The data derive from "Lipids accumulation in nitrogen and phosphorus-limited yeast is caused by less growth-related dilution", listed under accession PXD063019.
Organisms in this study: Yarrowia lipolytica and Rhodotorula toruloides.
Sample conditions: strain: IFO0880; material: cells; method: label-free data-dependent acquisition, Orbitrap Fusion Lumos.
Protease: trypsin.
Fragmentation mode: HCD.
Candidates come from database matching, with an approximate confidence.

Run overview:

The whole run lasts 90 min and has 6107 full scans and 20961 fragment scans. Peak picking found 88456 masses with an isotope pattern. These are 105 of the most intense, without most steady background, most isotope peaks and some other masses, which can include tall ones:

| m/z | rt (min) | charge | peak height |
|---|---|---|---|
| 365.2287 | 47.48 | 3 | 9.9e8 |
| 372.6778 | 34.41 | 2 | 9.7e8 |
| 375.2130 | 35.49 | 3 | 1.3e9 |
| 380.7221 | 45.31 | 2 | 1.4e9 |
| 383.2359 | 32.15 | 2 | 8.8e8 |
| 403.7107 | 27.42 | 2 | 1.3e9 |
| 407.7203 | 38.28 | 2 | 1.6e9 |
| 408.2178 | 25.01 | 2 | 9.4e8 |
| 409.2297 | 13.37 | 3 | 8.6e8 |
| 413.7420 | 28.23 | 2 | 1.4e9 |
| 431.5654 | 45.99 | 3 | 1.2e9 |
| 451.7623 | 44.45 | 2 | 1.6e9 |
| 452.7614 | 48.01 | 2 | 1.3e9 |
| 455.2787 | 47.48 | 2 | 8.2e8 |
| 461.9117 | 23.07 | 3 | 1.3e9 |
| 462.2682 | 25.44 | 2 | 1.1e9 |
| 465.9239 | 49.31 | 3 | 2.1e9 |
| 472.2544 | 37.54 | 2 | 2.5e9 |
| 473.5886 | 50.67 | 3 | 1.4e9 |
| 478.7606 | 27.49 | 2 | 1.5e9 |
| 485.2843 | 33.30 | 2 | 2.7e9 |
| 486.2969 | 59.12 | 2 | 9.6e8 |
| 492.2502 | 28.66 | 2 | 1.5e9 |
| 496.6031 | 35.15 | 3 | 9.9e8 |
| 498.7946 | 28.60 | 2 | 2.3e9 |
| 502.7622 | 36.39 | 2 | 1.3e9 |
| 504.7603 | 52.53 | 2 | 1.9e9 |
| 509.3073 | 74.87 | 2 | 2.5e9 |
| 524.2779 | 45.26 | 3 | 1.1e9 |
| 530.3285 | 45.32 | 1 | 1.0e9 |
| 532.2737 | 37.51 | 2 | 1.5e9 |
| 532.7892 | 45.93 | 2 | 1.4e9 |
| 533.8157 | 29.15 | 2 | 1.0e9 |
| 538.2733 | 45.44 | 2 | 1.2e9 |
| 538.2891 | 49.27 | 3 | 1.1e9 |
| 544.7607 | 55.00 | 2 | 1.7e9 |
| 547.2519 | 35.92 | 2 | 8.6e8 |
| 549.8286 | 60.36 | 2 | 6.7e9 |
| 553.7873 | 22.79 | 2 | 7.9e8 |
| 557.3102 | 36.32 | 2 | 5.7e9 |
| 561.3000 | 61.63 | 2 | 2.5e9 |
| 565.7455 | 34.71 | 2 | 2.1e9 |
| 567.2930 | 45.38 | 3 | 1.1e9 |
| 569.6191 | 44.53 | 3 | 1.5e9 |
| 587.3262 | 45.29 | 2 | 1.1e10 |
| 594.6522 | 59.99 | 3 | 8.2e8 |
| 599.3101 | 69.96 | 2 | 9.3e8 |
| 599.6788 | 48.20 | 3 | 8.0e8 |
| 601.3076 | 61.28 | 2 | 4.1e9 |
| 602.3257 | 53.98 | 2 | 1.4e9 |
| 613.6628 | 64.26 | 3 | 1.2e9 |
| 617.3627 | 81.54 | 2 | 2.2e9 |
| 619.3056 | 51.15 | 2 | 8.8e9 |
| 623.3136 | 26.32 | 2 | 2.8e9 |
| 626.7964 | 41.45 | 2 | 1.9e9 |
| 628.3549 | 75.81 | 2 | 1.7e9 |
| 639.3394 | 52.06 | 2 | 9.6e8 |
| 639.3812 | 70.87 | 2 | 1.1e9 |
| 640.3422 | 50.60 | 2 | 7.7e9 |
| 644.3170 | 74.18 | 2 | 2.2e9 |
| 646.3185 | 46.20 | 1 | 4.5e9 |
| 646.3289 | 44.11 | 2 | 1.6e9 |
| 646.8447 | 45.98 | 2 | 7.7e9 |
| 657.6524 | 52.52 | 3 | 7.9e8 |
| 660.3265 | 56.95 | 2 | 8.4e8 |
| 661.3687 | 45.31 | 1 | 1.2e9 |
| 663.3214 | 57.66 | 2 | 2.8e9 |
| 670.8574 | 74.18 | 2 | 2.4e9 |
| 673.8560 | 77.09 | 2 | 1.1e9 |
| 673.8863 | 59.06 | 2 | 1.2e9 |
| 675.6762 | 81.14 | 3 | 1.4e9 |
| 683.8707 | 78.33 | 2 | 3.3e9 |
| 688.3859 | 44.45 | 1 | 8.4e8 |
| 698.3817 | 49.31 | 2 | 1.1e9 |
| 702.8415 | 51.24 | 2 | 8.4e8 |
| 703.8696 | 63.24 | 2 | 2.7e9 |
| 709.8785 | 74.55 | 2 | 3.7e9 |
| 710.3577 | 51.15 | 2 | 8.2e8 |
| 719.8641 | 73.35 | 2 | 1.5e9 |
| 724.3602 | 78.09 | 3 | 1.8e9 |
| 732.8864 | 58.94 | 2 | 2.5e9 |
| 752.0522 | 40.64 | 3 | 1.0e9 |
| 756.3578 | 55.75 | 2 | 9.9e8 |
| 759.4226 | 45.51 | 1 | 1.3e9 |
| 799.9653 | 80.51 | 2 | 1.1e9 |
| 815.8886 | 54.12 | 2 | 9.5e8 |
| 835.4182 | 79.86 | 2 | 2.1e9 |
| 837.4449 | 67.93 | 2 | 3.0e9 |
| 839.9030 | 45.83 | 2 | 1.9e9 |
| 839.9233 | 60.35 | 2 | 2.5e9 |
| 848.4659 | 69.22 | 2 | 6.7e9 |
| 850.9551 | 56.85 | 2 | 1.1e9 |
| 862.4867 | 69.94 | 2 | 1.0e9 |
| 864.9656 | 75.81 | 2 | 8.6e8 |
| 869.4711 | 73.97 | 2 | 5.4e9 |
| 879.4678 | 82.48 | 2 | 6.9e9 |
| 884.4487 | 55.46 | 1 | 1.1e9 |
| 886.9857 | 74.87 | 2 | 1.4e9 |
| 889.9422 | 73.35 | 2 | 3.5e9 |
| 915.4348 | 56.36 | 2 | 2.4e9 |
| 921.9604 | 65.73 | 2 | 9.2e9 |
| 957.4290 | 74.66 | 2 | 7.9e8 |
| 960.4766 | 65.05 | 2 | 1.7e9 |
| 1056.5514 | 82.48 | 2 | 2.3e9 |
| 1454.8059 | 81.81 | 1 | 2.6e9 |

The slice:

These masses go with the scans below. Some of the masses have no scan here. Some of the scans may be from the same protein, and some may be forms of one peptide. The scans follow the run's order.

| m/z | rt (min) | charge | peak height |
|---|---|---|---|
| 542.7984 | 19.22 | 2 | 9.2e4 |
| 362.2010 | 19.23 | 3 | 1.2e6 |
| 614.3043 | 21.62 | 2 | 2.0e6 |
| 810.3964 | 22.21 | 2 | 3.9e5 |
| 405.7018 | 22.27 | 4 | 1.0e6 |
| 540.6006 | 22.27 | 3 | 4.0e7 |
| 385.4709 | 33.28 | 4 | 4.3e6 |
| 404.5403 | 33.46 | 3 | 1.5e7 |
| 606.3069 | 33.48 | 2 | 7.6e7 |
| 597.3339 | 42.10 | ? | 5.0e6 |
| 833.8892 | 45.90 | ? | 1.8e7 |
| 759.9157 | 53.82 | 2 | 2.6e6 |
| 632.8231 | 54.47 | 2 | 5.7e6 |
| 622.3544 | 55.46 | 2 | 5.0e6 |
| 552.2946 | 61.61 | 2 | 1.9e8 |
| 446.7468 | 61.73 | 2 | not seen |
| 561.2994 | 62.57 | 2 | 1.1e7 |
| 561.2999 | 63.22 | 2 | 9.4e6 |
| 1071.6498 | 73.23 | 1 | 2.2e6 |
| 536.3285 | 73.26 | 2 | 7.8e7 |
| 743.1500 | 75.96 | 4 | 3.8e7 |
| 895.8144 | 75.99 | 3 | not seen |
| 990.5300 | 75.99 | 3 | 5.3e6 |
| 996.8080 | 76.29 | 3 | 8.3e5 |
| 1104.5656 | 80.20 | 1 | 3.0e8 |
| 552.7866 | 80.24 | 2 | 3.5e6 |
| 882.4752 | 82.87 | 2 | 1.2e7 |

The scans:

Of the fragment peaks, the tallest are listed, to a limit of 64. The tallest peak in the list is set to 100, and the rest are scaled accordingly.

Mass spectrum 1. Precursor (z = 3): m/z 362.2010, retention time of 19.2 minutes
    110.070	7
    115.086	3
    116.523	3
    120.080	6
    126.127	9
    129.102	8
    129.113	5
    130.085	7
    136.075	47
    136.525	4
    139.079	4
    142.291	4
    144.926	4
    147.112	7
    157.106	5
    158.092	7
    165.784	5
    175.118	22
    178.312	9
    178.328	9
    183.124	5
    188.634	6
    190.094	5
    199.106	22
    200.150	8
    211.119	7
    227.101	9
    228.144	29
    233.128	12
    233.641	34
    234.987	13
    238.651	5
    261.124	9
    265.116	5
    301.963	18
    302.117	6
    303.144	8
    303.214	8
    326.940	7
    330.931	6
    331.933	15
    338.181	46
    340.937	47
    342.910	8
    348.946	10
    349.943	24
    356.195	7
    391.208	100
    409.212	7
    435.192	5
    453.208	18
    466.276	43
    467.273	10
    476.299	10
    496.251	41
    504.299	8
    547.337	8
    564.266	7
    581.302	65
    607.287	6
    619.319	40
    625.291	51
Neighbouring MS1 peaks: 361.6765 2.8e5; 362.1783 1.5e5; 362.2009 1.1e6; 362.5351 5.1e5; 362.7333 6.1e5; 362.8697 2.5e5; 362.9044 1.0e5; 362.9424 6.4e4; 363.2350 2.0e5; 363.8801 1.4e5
Hits: {"RAYIDYRK": "99%"}
Interpreted peaks: 129.102: y1-H2O, 129.113: a1, 130.085: y1-NH3, 136.075: Imm-Y, 147.112: y1, 200.150: a2, 211.119: b2-NH3, 228.144: b2, 233.641: y3²⁺, 303.214: y2, 356.195: p-H2O³⁺, 391.208: b3, 466.276: y3, 581.302: y4, 619.319: b5

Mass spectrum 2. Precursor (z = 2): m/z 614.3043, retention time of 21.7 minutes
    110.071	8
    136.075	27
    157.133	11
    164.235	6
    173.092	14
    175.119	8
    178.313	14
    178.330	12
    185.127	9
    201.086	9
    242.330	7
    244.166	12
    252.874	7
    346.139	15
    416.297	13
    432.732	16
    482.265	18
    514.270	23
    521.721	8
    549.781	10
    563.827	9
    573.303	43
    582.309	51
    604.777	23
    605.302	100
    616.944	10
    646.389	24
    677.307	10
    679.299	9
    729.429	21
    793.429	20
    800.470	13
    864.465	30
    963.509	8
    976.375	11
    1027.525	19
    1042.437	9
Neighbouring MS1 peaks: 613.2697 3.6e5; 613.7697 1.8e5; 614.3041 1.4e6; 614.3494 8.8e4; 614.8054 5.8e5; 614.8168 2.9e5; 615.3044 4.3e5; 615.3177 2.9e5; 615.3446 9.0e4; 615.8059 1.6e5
Hits: {"EAYAM(ox)TELRK": "99%"}
Interpreted peaks: 136.075: Imm-Y, 173.092: a2, 201.086: b2, 346.139: b3-H2O, 416.297: y3, 432.732: y7²⁺, 482.265: y8-CH4SO²⁺, 514.270: y8²⁺, 549.781: y9²⁺, 582.309: p-CH4SO²⁺, 605.302: p-H2O²⁺, 646.389: y5, 729.429: y6-CH4SO, 793.429: y6, 864.465: y7, 1027.525: y8

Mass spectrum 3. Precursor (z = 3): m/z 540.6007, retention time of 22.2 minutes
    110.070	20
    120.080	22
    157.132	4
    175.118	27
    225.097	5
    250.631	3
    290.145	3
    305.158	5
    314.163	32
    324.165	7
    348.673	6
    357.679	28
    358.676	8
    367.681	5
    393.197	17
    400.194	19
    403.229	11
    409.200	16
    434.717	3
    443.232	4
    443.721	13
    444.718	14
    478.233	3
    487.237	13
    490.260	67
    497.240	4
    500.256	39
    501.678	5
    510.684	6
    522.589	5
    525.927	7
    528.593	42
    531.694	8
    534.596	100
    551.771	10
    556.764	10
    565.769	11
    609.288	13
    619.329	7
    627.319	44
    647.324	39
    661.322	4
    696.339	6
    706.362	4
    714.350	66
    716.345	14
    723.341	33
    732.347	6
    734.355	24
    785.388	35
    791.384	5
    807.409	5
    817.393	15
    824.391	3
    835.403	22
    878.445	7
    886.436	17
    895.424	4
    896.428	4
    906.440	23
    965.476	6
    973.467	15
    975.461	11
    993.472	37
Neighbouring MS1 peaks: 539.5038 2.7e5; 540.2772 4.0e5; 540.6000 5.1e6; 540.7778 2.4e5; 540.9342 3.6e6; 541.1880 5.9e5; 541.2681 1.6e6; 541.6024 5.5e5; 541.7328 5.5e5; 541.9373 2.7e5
Hits: {"RANTGFSTASHSIDR": "99%"}
Interpreted peaks: 110.070: Imm-H, 120.080: Imm-F, 175.118: y1, 225.097: internal-SH, 250.631: b5²⁺, 290.145: y2, 305.158: y5-H2O²⁺, 314.163: y5²⁺, 324.165: b6²⁺, 348.673: y6-H2O²⁺, 357.679: y6²⁺, 358.676: b7-H2O²⁺, 367.681: b7²⁺, 393.197: y7²⁺, 403.229: y3, 409.200: b8-H2O²⁺, 434.717: y8-H2O²⁺, 443.232: b4, 443.721: y8²⁺, 444.718: b9-H2O²⁺, 478.233: y9-H2O²⁺, 487.237: y9²⁺, 490.260: y4, 497.240: b10²⁺, 500.256: b5, 534.596: p-H2O³⁺, 551.771: y10-H2O²⁺, 556.764: b11-H2O²⁺, 565.769: b11²⁺, 609.288: b12²⁺, 619.329: a6, 627.319: y5, 647.324: b6, 696.339: y6-H2O, 706.362: a7, 714.350: y6, 716.345: b7-H2O, 723.341: b14²⁺, 732.347: y14²⁺, 734.355: b7, 785.388: y7, 807.409: a8, 817.393: b8-H2O, 835.403: b8, 878.445: a9, 886.436: y8, 906.440: b9, 965.476: a10, 973.467: y9, 975.461: b10-H2O, 993.472: b10

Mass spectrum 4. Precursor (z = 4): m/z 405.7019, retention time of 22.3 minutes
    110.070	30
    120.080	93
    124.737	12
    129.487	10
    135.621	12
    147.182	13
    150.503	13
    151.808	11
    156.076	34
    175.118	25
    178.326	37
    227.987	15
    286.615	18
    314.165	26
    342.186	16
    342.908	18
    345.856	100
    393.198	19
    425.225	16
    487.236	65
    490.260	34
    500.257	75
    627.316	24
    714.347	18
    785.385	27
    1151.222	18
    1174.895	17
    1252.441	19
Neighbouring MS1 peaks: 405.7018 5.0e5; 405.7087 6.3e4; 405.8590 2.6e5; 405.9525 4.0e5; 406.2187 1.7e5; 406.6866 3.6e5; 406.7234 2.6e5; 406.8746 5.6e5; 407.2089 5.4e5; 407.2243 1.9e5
The same neutral mass as scan 3, at another charge and at about the same time. Shared peaks include that scan's y1, y4, y5, y5²⁺, y6, y7, y7²⁺ and y9²⁺.
Hits: {"RANTGFSTASHSIDR": "99%"}
Interpreted peaks: 110.070: Imm-H, 120.080: Imm-F, 175.118: y1, 314.165: y5²⁺, 342.186: b3, 393.198: y7²⁺, 425.225: b4-H2O, 487.236: y9²⁺, 490.260: y4, 500.257: b5, 627.316: y5, 714.347: y6, 785.385: y7

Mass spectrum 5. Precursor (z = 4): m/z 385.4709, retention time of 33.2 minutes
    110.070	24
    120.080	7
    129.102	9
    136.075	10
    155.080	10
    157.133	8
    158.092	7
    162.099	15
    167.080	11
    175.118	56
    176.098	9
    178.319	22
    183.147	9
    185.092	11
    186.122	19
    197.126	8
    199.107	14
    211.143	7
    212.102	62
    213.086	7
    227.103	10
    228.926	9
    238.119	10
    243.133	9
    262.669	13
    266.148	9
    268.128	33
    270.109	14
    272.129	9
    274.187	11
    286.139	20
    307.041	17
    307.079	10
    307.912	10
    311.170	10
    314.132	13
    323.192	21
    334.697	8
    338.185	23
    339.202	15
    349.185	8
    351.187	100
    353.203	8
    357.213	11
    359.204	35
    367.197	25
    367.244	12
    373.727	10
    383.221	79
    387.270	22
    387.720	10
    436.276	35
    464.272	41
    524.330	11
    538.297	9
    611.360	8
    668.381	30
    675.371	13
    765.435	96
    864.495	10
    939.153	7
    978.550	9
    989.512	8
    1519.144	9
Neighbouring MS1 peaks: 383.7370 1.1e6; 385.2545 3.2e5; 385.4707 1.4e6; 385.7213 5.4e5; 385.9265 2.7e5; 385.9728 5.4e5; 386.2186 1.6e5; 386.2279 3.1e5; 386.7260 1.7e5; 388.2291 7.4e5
Hits: {"RGHLPNVPGSHLVR": "99%"}
Interpreted peaks: 110.070: Imm-H, 155.080: internal-PG, 158.092: y1-NH3, 175.118: y1, 176.098: b3²⁺, 183.147: internal-LP-CO, 197.126: internal-VP, 211.143: internal-LP, 212.102: internal-PN, 262.669: y4²⁺, 274.187: y2, 311.170: internal-PNV, 323.192: a3, 334.697: y6²⁺, 338.185: b6²⁺, 351.187: b3, 359.204: y10³⁺, 383.221: y7²⁺, 387.270: y3, 387.720: b7²⁺, 436.276: a4, 464.272: b4, 524.330: y4, 538.297: y10²⁺, 611.360: y5, 668.381: y6, 675.371: b6, 765.435: y7, 864.495: y8, 978.550: y9

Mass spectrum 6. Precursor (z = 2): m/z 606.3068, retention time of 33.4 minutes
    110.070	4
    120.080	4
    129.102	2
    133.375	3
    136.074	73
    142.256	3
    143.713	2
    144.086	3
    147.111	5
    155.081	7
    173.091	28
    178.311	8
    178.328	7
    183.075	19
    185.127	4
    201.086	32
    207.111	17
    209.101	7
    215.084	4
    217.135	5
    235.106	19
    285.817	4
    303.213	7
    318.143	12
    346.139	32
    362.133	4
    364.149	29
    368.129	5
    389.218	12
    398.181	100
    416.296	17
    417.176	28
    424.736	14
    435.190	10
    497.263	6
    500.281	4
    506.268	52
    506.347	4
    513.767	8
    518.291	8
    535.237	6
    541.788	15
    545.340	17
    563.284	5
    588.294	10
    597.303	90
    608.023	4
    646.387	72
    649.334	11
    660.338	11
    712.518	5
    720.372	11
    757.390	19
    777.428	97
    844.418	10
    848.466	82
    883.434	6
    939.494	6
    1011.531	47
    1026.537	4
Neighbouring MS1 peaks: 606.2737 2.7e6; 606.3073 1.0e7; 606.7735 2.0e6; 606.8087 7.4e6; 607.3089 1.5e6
Against scan 2, the neutral mass is about 16.00 Da lighter. The peaks in common include that scan's b2, y3 and y5. Moved by the same mass, divided by the ion's charge: that scan's y6 to 777.428, y7 to 848.466, y7²⁺ to 424.736, y8 to 1011.531, y8²⁺ to 506.268.
Hits: {"EAYAMTELRK": "99%"}
Interpreted peaks: 129.102: y1-H2O, 136.074: Imm-Y, 147.111: y1, 173.091: a2, 183.075: b2-H2O, 201.086: b2, 207.111: internal-AY-CO, 235.106: internal-AY, 303.213: y2, 346.139: b3-H2O, 364.149: b3, 389.218: y6²⁺, 416.296: y3, 417.176: b4-H2O, 424.736: y7²⁺, 435.190: b4, 497.263: y8-H2O²⁺, 500.281: internal-TELR, 506.268: y8²⁺, 541.788: y9²⁺, 545.340: y4, 597.303: p-H2O²⁺, 646.387: y5, 777.428: y6, 848.466: y7, 1011.531: y8

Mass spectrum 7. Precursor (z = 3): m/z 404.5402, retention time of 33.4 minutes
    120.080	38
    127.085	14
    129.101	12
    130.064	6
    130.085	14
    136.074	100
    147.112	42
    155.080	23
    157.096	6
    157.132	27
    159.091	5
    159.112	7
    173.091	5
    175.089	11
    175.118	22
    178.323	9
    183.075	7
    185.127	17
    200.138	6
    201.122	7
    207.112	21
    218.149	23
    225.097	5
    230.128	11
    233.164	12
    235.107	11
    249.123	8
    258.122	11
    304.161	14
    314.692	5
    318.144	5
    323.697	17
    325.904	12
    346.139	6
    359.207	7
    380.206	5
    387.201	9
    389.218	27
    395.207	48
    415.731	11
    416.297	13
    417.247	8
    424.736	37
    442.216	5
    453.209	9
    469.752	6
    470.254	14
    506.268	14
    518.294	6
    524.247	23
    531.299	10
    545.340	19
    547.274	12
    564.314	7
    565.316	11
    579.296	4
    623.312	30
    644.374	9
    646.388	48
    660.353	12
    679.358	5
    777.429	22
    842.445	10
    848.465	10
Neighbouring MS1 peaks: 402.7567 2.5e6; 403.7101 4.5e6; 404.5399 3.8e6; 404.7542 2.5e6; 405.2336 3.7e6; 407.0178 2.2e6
Same neutral mass as scan 6, in a different charge state and at about the same time. The peaks in common include scan 6's y3, y4, y5, y6, y6²⁺, y7, y7²⁺ and y8²⁺.
Hits: {"EAYAMTELRK": "99%"}
Interpreted peaks: 129.101: y1-H2O, 130.085: y1-NH3, 136.074: Imm-Y, 147.112: y1, 173.091: a2, 183.075: b2-H2O, 200.138: y3-NH3²⁺, 207.112: internal-AY-CO, 235.107: internal-AY, 314.692: y5-H2O²⁺, 323.697: y5²⁺, 346.139: b3-H2O, 389.218: y6²⁺, 415.731: y7-H2O²⁺, 416.297: y3, 424.736: y7²⁺, 506.268: y8²⁺, 524.247: b9-H2O²⁺, 545.340: y4, 646.388: y5, 777.429: y6, 848.465: y7

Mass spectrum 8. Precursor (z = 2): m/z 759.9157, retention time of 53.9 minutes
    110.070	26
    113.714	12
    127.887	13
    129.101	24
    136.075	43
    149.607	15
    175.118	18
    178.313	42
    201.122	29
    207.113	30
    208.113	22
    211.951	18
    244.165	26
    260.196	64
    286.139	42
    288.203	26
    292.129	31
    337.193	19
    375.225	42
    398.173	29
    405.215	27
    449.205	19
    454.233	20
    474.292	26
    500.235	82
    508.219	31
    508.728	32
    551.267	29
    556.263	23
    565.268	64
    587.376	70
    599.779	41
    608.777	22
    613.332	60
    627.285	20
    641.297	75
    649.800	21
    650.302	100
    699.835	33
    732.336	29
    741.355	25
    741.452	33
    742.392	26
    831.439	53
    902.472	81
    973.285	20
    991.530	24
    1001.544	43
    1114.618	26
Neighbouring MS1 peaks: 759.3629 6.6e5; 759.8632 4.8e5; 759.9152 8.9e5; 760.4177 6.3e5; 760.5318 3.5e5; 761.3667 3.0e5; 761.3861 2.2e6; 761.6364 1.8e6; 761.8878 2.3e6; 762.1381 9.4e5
Hits: {"LYQLVAAASSPTAAR": "90%"}
Interpreted peaks: 136.075: Imm-Y, 175.118: y1, 286.139: internal-SPT, 405.215: b3, 613.332: y13-NH3²⁺, 742.392: y8-H2O, 831.439: y9, 902.472: y10, 1001.544: y11, 1114.618: y12

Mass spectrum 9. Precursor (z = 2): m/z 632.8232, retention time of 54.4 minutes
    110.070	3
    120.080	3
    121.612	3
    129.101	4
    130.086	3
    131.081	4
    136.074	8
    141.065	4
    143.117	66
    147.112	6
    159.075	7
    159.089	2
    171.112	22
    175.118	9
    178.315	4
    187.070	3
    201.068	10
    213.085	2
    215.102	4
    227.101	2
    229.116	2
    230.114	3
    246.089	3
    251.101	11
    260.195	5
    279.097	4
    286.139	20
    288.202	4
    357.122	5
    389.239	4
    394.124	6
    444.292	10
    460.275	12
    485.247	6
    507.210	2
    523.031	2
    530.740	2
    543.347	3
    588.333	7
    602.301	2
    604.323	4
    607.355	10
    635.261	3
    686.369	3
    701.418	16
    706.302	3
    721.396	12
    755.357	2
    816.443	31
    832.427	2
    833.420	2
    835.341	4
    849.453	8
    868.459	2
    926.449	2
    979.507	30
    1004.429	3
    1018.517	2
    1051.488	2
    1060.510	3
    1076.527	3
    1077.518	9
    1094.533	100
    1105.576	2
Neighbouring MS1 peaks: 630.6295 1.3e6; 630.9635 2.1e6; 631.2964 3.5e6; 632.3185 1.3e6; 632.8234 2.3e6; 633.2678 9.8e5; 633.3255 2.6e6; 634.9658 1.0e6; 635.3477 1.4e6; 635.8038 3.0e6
Hits: {"AVDYDLQAQ(deam)LK": "99%"}
Interpreted peaks: 129.101: y1-H2O, 130.086: y1-NH3, 136.074: Imm-Y, 143.117: a2, 147.112: y1, 171.112: b2, 215.102: internal-VD, 229.116: internal-DL, 251.101: internal-DY-CO, 260.195: y2, 279.097: internal-DY, 286.139: b3, 389.239: y3, 394.124: internal-DYD, 460.275: y4, 507.210: internal-DYDL, 588.333: y5, 701.418: y6, 816.443: y7, 979.507: y8, 1076.527: y9-H2O, 1094.533: y9

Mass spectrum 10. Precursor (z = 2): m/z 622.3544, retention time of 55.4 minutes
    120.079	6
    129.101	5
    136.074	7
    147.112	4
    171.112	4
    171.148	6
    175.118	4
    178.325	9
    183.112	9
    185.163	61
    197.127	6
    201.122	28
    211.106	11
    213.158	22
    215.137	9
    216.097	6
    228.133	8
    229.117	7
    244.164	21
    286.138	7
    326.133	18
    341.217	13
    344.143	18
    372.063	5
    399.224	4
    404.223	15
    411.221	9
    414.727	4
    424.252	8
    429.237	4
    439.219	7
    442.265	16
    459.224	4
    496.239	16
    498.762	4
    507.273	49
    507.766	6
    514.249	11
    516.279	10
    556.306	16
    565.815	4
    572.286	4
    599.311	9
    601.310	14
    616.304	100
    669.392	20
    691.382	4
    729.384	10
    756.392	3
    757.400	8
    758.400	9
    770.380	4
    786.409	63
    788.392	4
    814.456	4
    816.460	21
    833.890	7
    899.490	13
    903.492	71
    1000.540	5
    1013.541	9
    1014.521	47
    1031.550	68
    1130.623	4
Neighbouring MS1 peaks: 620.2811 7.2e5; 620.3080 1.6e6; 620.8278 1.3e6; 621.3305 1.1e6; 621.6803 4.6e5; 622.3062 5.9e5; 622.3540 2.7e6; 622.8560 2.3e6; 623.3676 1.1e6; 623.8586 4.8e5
Hits: {"LVQSFLNPTPK": "99%"}
Interpreted peaks: 120.079: Imm-F, 129.101: y1-H2O, 147.112: y1, 185.163: a2, 213.158: b2, 216.097: internal-QS, 228.133: internal-VQ, 244.164: y2, 341.217: b3, 411.221: b4-NH3, 424.252: y4-H2O, 442.265: y4, 507.273: y9-H2O²⁺, 507.766: y9-NH3²⁺, 516.279: y9²⁺, 556.306: y5, 565.815: y10²⁺, 669.392: y6, 816.460: y7, 899.490: b8, 903.492: y8, 1000.540: b9, 1013.541: y9-H2O, 1014.521: y9-NH3, 1031.550: y9, 1130.623: y10

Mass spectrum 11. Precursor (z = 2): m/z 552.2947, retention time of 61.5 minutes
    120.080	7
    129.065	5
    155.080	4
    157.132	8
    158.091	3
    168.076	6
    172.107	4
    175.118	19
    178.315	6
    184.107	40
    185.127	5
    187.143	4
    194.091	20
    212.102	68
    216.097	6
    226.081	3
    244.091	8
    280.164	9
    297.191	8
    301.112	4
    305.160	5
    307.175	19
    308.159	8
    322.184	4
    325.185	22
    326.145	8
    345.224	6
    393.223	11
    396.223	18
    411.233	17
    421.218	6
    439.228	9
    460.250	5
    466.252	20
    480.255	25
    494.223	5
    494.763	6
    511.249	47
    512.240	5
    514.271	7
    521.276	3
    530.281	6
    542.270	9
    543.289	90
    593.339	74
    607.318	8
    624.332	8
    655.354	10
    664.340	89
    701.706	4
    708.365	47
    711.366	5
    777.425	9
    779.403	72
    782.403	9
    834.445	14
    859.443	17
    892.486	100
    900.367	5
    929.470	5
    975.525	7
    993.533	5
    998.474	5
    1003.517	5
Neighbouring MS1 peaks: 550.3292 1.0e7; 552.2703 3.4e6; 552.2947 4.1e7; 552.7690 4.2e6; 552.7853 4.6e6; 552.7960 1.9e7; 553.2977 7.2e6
Hits: {"QT(-h2o)LADLSAFR": "90%"}
Interpreted peaks: 120.080: Imm-F, 157.132: internal-LA-CO, 158.091: y1-NH3, 175.118: y1, 184.107: a2, 185.127: internal-LA, 194.091: b2-H2O, 212.102: b2, 297.191: a3, 305.160: y2-NH3, 307.175: b3-H2O, 308.159: b3-NH3, 322.184: y2, 325.185: b3, 393.223: y3, 396.223: b4, 480.255: y4, 494.223: b5-NH3, 511.249: b5, 543.289: p-H2O²⁺, 593.339: y5, 624.332: b6, 708.365: y6, 711.366: b7, 779.403: y7, 782.403: b8, 892.486: y8, 929.470: b9, 975.525: y9

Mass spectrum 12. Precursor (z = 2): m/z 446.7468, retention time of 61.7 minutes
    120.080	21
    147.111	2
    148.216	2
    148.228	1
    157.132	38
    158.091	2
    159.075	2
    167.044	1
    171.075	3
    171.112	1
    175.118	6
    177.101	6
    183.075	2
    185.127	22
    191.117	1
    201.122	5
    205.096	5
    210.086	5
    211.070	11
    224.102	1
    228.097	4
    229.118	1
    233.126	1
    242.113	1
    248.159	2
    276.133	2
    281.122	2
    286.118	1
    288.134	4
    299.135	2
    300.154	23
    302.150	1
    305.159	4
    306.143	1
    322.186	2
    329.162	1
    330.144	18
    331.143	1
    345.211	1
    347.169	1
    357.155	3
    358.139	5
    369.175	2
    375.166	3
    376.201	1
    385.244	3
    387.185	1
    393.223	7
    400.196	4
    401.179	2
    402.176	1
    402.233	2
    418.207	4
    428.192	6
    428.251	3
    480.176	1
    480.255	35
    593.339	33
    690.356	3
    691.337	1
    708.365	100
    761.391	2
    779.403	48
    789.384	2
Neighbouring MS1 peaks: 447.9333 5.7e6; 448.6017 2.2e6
Relative to scan 11, this peptide measures about 211.10 Da lighter. Recurring here: that scan's y1, y2, y3, y4, y5, y6 and y7. Shifted by that mass: that scan's b4 to 185.127 (b2 here), b5 to 300.154 (b3 here).
Hits: {"LADLSAFR": "95%"}
Interpreted peaks: 120.080: Imm-F, 157.132: a2, 158.091: y1-NH3, 159.075: internal-SA, 175.118: y1, 185.127: b2, 201.122: internal-LS, 229.118: internal-DL, 288.134: internal-SAF-H2O, 300.154: b3, 305.159: y2-NH3, 306.143: internal-SAF, 322.186: y2, 376.201: y3-NH3, 387.185: internal-ADLS, 393.223: y3, 480.255: y4, 593.339: y5, 690.356: y6-H2O, 691.337: y6-NH3, 708.365: y6, 761.391: y7-H2O, 779.403: y7

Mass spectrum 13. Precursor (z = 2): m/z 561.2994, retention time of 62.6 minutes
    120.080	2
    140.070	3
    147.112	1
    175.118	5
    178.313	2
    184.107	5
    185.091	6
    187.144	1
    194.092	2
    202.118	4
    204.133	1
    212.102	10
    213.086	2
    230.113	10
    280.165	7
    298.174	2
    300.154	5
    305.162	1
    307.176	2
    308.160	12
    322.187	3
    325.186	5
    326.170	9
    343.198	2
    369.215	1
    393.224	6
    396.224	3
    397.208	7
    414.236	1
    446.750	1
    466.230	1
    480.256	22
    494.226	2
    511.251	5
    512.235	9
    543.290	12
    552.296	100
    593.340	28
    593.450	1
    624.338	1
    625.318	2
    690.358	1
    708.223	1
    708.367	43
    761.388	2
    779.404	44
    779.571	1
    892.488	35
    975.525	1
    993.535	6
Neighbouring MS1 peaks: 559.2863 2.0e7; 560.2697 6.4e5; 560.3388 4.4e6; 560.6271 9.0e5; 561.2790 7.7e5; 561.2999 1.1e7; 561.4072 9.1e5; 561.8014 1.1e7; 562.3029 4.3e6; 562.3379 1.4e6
Against scan 11, the neutral mass is about 18.01 Da heavier. The peaks in common include scan 11's y1, y2, y3, y4, y5, y6, y7 and y8. Moved by the same mass: that scan's b2 to 230.113, b3 to 343.198, b4 to 414.236, y9 to 993.535.
Hits: {"QTLADLSAFR": "99%"}
Interpreted peaks: 120.080: Imm-F, 175.118: y1, 202.118: a2, 212.102: b2-H2O, 213.086: b2-NH3, 230.113: b2, 300.154: internal-LAD, 305.162: y2-NH3, 322.187: y2, 325.186: b3-H2O, 326.170: b3-NH3, 343.198: b3, 393.224: y3, 396.224: b4-H2O, 397.208: b4-NH3, 414.236: b4, 446.750: y8²⁺, 480.256: y4, 511.251: b5-H2O, 512.235: b5-NH3, 552.296: p-H2O²⁺, 593.340: y5, 624.338: b6-H2O, 625.318: b6-NH3, 690.358: y6-H2O, 708.367: y6, 761.388: y7-H2O, 779.404: y7, 892.488: y8, 975.525: y9-H2O, 993.535: y9

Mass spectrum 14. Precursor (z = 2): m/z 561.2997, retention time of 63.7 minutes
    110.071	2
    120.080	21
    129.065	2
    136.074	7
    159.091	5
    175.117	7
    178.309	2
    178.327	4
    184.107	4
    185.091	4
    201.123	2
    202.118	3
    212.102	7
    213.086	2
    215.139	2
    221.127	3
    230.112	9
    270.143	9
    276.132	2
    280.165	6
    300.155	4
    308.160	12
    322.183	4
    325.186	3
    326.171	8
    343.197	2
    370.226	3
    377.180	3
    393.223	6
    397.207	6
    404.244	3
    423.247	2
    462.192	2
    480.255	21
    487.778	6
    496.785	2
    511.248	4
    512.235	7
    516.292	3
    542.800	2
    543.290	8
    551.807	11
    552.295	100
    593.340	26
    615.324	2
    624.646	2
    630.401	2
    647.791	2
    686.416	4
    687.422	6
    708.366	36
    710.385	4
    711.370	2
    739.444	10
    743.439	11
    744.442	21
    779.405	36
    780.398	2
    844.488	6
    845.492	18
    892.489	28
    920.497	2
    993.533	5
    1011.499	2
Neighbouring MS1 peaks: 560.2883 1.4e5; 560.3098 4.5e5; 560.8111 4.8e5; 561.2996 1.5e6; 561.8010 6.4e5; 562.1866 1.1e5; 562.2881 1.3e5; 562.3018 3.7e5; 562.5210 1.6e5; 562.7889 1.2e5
Same precursor as scan 13. The peaks in common include scan 13's y2, y3, y4, y5, y6, y7, y8 and y9.
Hits: {"QTLADLSAFR": "99%"}
Interpreted peaks: 120.080: Imm-F, 175.117: y1, 201.123: internal-LS, 202.118: a2, 212.102: b2-H2O, 213.086: b2-NH3, 215.139: internal-TL, 230.112: b2, 300.155: internal-LAD, 322.183: y2, 325.186: b3-H2O, 326.171: b3-NH3, 343.197: b3, 393.223: y3, 397.207: b4-NH3, 480.255: y4, 511.248: b5-H2O, 512.235: b5-NH3, 552.295: p-H2O²⁺, 593.340: y5, 708.366: y6, 711.370: b7-H2O, 779.405: y7, 892.489: y8, 993.533: y9

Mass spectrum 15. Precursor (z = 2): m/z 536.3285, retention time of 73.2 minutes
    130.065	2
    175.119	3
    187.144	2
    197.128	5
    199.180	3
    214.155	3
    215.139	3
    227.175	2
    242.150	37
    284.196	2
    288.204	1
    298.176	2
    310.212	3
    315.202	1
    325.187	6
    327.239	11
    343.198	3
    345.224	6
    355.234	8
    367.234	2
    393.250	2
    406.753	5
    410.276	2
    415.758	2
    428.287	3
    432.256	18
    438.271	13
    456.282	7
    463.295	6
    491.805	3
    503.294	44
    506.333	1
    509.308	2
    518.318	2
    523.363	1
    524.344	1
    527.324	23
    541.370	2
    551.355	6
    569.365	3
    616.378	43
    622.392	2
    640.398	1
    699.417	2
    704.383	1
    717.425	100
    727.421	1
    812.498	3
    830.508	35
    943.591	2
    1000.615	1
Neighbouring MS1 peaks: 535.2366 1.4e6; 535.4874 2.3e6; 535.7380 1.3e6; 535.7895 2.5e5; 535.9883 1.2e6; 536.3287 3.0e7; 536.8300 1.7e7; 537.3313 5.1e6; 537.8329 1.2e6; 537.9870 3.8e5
Hits: {"AGLLTLASGLR": "99%"}
Interpreted peaks: 175.119: y1, 187.144: internal-LT-CO, 197.128: internal-LT-H2O, 199.180: internal-LL-CO, 214.155: a3, 215.139: internal-LT, 227.175: internal-LL, 242.150: b3, 284.196: internal-GLL, 288.204: y2, 327.239: a4, 345.224: y3, 355.234: b4, 406.753: y8-H2O²⁺, 415.758: y8²⁺, 428.287: a5, 432.256: y4, 438.271: b5-H2O, 456.282: b5, 463.295: y9-H2O²⁺, 491.805: y10-H2O²⁺, 503.294: y5, 527.324: p-H2O²⁺, 541.370: a6, 551.355: b6-H2O, 569.365: b6, 616.378: y6, 622.392: b7-H2O, 640.398: b7, 699.417: y7-H2O, 717.425: y7, 812.498: y8-H2O, 830.508: y8, 943.591: y9, 1000.615: y10

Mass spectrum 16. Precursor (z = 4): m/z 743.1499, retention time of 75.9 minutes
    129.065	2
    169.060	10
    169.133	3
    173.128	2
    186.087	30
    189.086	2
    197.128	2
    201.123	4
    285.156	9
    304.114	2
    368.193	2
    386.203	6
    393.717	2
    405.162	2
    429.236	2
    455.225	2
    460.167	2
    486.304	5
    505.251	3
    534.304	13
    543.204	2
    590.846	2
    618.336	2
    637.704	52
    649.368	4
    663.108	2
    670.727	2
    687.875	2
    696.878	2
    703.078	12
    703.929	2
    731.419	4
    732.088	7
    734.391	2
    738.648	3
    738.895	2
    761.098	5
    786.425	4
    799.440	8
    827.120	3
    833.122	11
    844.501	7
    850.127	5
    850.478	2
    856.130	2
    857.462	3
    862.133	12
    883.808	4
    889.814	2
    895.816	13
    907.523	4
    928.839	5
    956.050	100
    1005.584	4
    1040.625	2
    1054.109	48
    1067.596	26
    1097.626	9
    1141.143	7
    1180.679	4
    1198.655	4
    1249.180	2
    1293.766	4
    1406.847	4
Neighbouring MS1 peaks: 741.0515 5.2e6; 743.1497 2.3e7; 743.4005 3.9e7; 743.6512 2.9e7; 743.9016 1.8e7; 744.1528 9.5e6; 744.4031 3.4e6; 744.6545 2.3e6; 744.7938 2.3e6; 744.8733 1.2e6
Hits: {"GQVTSTDSSPVPGGGHVLLIPIAHYPTLR": "99%"}
Interpreted peaks: 169.060: b2-NH3, 169.133: internal-PV-CO, 173.128: internal-VT-CO, 186.087: b2, 189.086: internal-TS, 197.128: internal-PV, 201.123: internal-VT, 285.156: b3, 304.114: internal-STD, 368.193: b4-H2O, 386.203: b4, 393.717: y6²⁺, 405.162: internal-TSTD, 429.236: y7²⁺, 455.225: b5-H2O, 486.304: y4, 505.251: internal-PGGGHV, 534.304: y9²⁺, 590.846: y10²⁺, 637.704: y18³⁺, 649.368: y5, 670.727: y19³⁺, 696.878: y27⁴⁺, 703.078: y20³⁺, 703.929: y12²⁺, 732.088: y21³⁺, 738.648: p-H2O⁴⁺, 738.895: p-NH3⁴⁺, 761.098: y22³⁺, 786.425: y6, 799.440: y23³⁺, 833.122: y24³⁺, 857.462: y7, 862.133: y25³⁺, 895.816: y26³⁺, 907.523: y17²⁺, 928.839: y27³⁺, 956.050: y18²⁺, 1005.584: y19²⁺, 1054.109: y20²⁺, 1067.596: y9, 1097.626: y21²⁺, 1141.143: y22²⁺, 1180.679: y10, 1198.655: y23²⁺, 1249.180: y24²⁺, 1293.766: y11, 1406.847: y12

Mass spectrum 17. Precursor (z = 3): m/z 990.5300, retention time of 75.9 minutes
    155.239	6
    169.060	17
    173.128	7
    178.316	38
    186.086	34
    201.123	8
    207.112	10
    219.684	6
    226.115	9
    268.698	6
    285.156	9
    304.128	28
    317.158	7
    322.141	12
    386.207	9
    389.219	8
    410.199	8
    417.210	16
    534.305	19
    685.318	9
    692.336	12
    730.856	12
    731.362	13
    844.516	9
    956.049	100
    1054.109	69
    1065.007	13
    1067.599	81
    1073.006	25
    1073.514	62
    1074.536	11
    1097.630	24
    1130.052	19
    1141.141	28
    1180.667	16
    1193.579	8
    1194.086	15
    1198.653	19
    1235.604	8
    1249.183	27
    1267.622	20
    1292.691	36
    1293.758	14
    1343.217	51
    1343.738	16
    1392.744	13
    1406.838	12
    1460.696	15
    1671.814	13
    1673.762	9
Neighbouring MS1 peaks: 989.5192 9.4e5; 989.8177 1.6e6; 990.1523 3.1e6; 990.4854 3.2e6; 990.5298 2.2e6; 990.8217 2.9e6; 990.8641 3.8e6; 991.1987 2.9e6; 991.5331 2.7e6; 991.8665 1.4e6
Same neutral mass as scan 16, in a different charge state and at about the same time. Shared peaks include scan 16's y11, y12, y18²⁺, y20²⁺, y21²⁺, y22²⁺, y23²⁺ and y24²⁺.
Hits: {"GQVTSTDSSPVPGGGHVLLIPIAHYPTLR": "90%"}
Interpreted peaks: 169.060: b2-NH3, 173.128: internal-VT-CO, 186.086: b2, 201.123: internal-VT, 285.156: b3, 386.207: b4, 534.305: y9²⁺, 956.049: y18²⁺, 1054.109: y20²⁺, 1067.599: y9, 1097.630: y21²⁺, 1141.141: y22²⁺, 1180.667: y10, 1198.653: y23²⁺, 1249.183: y24²⁺, 1292.691: y25²⁺, 1293.758: y11, 1343.217: y26²⁺, 1392.744: y27²⁺, 1406.838: y12

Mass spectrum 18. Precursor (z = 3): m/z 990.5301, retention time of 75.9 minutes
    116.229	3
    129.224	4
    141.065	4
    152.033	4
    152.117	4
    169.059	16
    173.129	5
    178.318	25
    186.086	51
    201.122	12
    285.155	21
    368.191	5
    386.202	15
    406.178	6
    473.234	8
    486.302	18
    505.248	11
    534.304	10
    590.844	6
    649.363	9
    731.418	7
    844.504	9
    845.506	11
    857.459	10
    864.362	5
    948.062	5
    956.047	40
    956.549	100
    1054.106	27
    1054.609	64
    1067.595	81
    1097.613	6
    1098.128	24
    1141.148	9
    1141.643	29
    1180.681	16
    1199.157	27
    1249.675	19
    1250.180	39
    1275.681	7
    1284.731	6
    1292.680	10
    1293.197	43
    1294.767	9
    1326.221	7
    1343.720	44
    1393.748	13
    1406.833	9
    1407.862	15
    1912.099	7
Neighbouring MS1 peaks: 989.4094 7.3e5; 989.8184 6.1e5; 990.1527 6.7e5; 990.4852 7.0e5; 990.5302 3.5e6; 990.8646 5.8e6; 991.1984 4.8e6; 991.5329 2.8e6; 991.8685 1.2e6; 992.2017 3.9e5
Same precursor as scan 17 and at about the same time. Shared peaks include scan 17's y9²⁺, y10, y12, y18²⁺, y20²⁺, y21²⁺, y22²⁺ and y25²⁺.
Hits: {"GQVTSTDSSPVPGGGHVLLIPIAHYPTLR": "99%"}
Interpreted peaks: 169.059: b2-NH3, 186.086: b2, 285.155: b3, 368.191: b4-H2O, 386.202: b4, 473.234: b5, 486.302: y4, 505.248: internal-PGGGHV, 534.304: y9²⁺, 590.844: y10²⁺, 649.363: y5, 857.459: y7, 956.047: y18²⁺, 1054.106: y20²⁺, 1054.609: y20²⁺ 13C, 1067.595: y9, 1097.613: y21²⁺, 1141.148: y22²⁺, 1180.681: y10, 1292.680: y25²⁺, 1406.833: y12

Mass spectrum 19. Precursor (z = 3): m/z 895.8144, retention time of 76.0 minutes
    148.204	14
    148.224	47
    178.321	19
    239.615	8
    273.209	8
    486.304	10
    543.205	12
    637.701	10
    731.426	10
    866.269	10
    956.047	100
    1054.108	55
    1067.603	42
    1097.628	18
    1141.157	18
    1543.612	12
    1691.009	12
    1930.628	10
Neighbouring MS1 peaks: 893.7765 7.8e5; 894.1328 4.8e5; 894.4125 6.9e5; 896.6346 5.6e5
Compared with scan 17, this peptide measures about 284.15 Da lighter. The peaks in common include scan 17's y9, y18²⁺, y20²⁺, y21²⁺ and y22²⁺.
Hits: {"TSTDSSPVPGGGHVLLIPIAHYPTLR": "60%"}
Interpreted peaks: 486.304: y4, 956.047: y18²⁺, 1054.108: y20²⁺, 1067.603: y9, 1097.628: y21²⁺, 1141.157: y22²⁺

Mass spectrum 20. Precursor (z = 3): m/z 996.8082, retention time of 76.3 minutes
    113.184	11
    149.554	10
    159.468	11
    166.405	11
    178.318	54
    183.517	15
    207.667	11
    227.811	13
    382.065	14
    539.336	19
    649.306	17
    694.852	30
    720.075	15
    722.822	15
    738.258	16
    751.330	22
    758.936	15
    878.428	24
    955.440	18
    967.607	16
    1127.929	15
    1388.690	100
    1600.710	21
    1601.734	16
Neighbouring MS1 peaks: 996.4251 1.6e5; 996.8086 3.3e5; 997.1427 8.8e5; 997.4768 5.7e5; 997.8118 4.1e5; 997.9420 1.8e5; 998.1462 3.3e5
Hits: {"RPAGVTEEDVNEM(ox)GVPNWIFEGVGGGAGK": "60%"}
Interpreted peaks: 649.306: b12²⁺, 694.852: y14²⁺, 722.822: b13²⁺, 751.330: b14²⁺, 878.428: y10, 955.440: b9, 1388.690: y14, 1600.710: b15

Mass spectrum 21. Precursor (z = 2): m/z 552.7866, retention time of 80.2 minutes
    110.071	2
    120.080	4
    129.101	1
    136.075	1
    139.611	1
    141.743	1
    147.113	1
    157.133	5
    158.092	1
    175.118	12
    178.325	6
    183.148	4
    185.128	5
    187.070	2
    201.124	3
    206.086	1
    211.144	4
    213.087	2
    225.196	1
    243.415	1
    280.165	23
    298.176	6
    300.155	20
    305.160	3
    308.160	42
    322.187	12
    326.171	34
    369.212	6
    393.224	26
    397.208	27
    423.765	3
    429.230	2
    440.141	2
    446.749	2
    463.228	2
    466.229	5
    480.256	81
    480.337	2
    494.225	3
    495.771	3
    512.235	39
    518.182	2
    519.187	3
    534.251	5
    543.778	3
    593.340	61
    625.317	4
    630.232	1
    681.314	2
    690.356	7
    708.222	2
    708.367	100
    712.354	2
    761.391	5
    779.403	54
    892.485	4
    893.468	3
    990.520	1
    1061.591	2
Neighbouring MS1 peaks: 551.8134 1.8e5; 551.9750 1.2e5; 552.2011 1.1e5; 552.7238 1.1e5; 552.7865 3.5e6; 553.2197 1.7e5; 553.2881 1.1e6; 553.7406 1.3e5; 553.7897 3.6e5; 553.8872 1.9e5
Relative to scan 13, this peptide measures about 17.03 Da lighter. Recurring here: that scan's y2, y3, y4, y5, y6, y7, y8 and y8²⁺. Moved by the same mass: that scan's b2 to 213.087, b3 to 326.171, b4 to 397.208.
Hits: {"(pyro)-QTLADLSAFR": "99%"}
Interpreted peaks: 120.080: Imm-F, 157.133: internal-LA-CO, 158.092: y1-NH3, 175.118: y1, 185.128: internal-LA, 187.070: internal-AD, 201.124: internal-LS, 213.087: b2, 298.176: a3, 300.155: internal-LAD, 305.160: y2-NH3, 308.160: b3-H2O, 322.187: y2, 326.171: b3, 369.212: a4, 393.224: y3, 397.208: b4, 446.749: y8²⁺, 463.228: y4-NH3, 480.256: y4, 494.225: b5-H2O, 512.235: b5, 543.778: p-H2O²⁺, 593.340: y5, 625.317: b6, 690.356: y6-H2O, 708.367: y6, 712.354: b7, 761.391: y7-H2O, 779.403: y7, 892.485: y8

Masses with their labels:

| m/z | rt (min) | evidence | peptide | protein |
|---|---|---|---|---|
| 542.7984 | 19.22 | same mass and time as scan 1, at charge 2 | RAYIDYRK | BY PROTMAP: gi|342320342|gb|EGU12283.1| EXS family protein/ERD1/XPR1/SYG1 family protein [Rhodotorula glutinis ATCC 204091] (A0A0K3CW07) |
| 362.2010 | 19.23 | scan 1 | RAYIDYRK | BY PROTMAP: gi|342320342|gb|EGU12283.1| EXS family protein/ERD1/XPR1/SYG1 family protein [Rhodotorula glutinis ATCC 204091] (A0A0K3CW07) |
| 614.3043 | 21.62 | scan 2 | EAYAM(ox)TELRK | Nop domain-containing protein (A0A2S9ZZW9) |
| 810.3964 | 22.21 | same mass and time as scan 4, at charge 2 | RANTGFSTASHSIDR | Nop domain-containing protein (A0A2S9ZZW9) |
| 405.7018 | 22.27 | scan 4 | RANTGFSTASHSIDR | Nop domain-containing protein (A0A2S9ZZW9) |
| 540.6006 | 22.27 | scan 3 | RANTGFSTASHSIDR | Nop domain-containing protein (A0A2S9ZZW9) |
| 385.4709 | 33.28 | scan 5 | RGHLPNVPGSHLVR | BY PROTMAP: gi|342320342|gb|EGU12283.1| EXS family protein/ERD1/XPR1/SYG1 family protein [Rhodotorula glutinis ATCC 204091] (A0A0K3CW07) |
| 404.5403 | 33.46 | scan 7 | EAYAMTELRK | Nop domain-containing protein (A0A2S9ZZW9) |
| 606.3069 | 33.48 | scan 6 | EAYAMTELRK | Nop domain-containing protein (A0A2S9ZZW9) |
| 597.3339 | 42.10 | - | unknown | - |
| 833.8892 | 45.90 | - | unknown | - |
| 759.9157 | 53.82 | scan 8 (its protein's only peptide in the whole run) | LYQLVAAASSPTAAR | BY PROTMAP: gi|472580337|gb|EMS18147.1| Zn(2)-C6 fungal-type transcription factor [Rhodosporidium toruloides NP11] gi|647398400|emb|CDR42259.1| RHTO0S06e11804g1_1 [Rhodosporidium toruloides] (A0A0K3CBU6) (rests on one peptide) |
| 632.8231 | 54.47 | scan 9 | AVDYDLQAQ(deam)LK | ATP synthase subunit d, mitochondrial (A0A2T0A9B8) |
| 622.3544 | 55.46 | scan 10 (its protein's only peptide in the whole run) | LVQSFLNPTPK | BY PROTMAP: gi|647394313|emb|CDR35542.1| RHTO0S01e01640g1_1 [Rhodosporidium toruloides] (A0A0K3CQU8) (rests on one peptide) |
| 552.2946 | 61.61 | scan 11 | QT(-h2o)LADLSAFR | ATP synthase subunit d, mitochondrial (A0A2T0A9B8) |
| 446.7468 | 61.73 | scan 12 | LADLSAFR | ATP synthase subunit d, mitochondrial (A0A2T0A9B8) |
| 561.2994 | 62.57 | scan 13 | QTLADLSAFR | ATP synthase subunit d, mitochondrial (A0A2T0A9B8) |
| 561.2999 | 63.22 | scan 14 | QTLADLSAFR | ATP synthase subunit d, mitochondrial (A0A2T0A9B8) |
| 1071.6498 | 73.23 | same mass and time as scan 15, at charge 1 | AGLLTLASGLR | Protein similar to CwfJ C-terminus 1-domain containing protein (A0A2T0A774) |
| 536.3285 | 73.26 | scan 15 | AGLLTLASGLR | Protein similar to CwfJ C-terminus 1-domain containing protein (A0A2T0A774) |
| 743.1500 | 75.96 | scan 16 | GQVTSTDSSPVPGGGHVLLIPIAHYPTLR | Protein similar to CwfJ C-terminus 1-domain containing protein (A0A2T0A774) |
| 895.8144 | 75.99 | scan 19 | TSTDSSPVPGGGHVLLIPIAHYPTLR (uncertain) | Protein similar to CwfJ C-terminus 1-domain containing protein (A0A2T0A774), if the peptide is right |
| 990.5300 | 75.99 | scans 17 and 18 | GQVTSTDSSPVPGGGHVLLIPIAHYPTLR | Protein similar to CwfJ C-terminus 1-domain containing protein (A0A2T0A774) |
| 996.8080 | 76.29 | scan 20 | RPAGVTEEDVNEM(ox)GVPNWIFEGVGGGAGK (uncertain) | Protein similar to CwfJ C-terminus 1-domain containing protein (A0A2T0A774), if the peptide is right |
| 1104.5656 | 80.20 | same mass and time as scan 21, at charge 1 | (pyro)-QTLADLSAFR | ATP synthase subunit d, mitochondrial (A0A2T0A9B8) |
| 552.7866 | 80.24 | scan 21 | (pyro)-QTLADLSAFR | ATP synthase subunit d, mitochondrial (A0A2T0A9B8) |
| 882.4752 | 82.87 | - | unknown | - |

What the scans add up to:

- Scans 1 and 5: 2 peptides of BY PROTMAP: gi|342320342|gb|EGU12283.1| EXS family protein/ERD1/XPR1/SYG1 family protein [Rhodotorula glutinis ATCC 204091] (FGENESH: predicted gene_18.33, A0A0K3CW07). These scans cover residues 17-24 and 300-313 of its 1085 residues.
- Scans 2, 3, 4, 6 and 7: 2 peptides of Nop domain-containing protein (AAT19DRAFT_10163, A0A2S9ZZW9). These scans cover residues 302-316 and 412-421 of its 544 residues.
- Scans 9, 11, 12, 13, 14 and 21: 3 peptides of ATP synthase subunit d, mitochondrial (AAT19DRAFT_14912, A0A2T0A9B8). These scans cover residues 19-28 and 75-85 of its 292 residues.
- Scans 15, 16, 17 and 18: 2 peptides of Protein similar to CwfJ C-terminus 1-domain containing protein (AAT19DRAFT_15416, A0A2T0A774). These scans cover residues 99-109 and 427-455 of its 625 residues. Scans 19 and 20 may belong here too.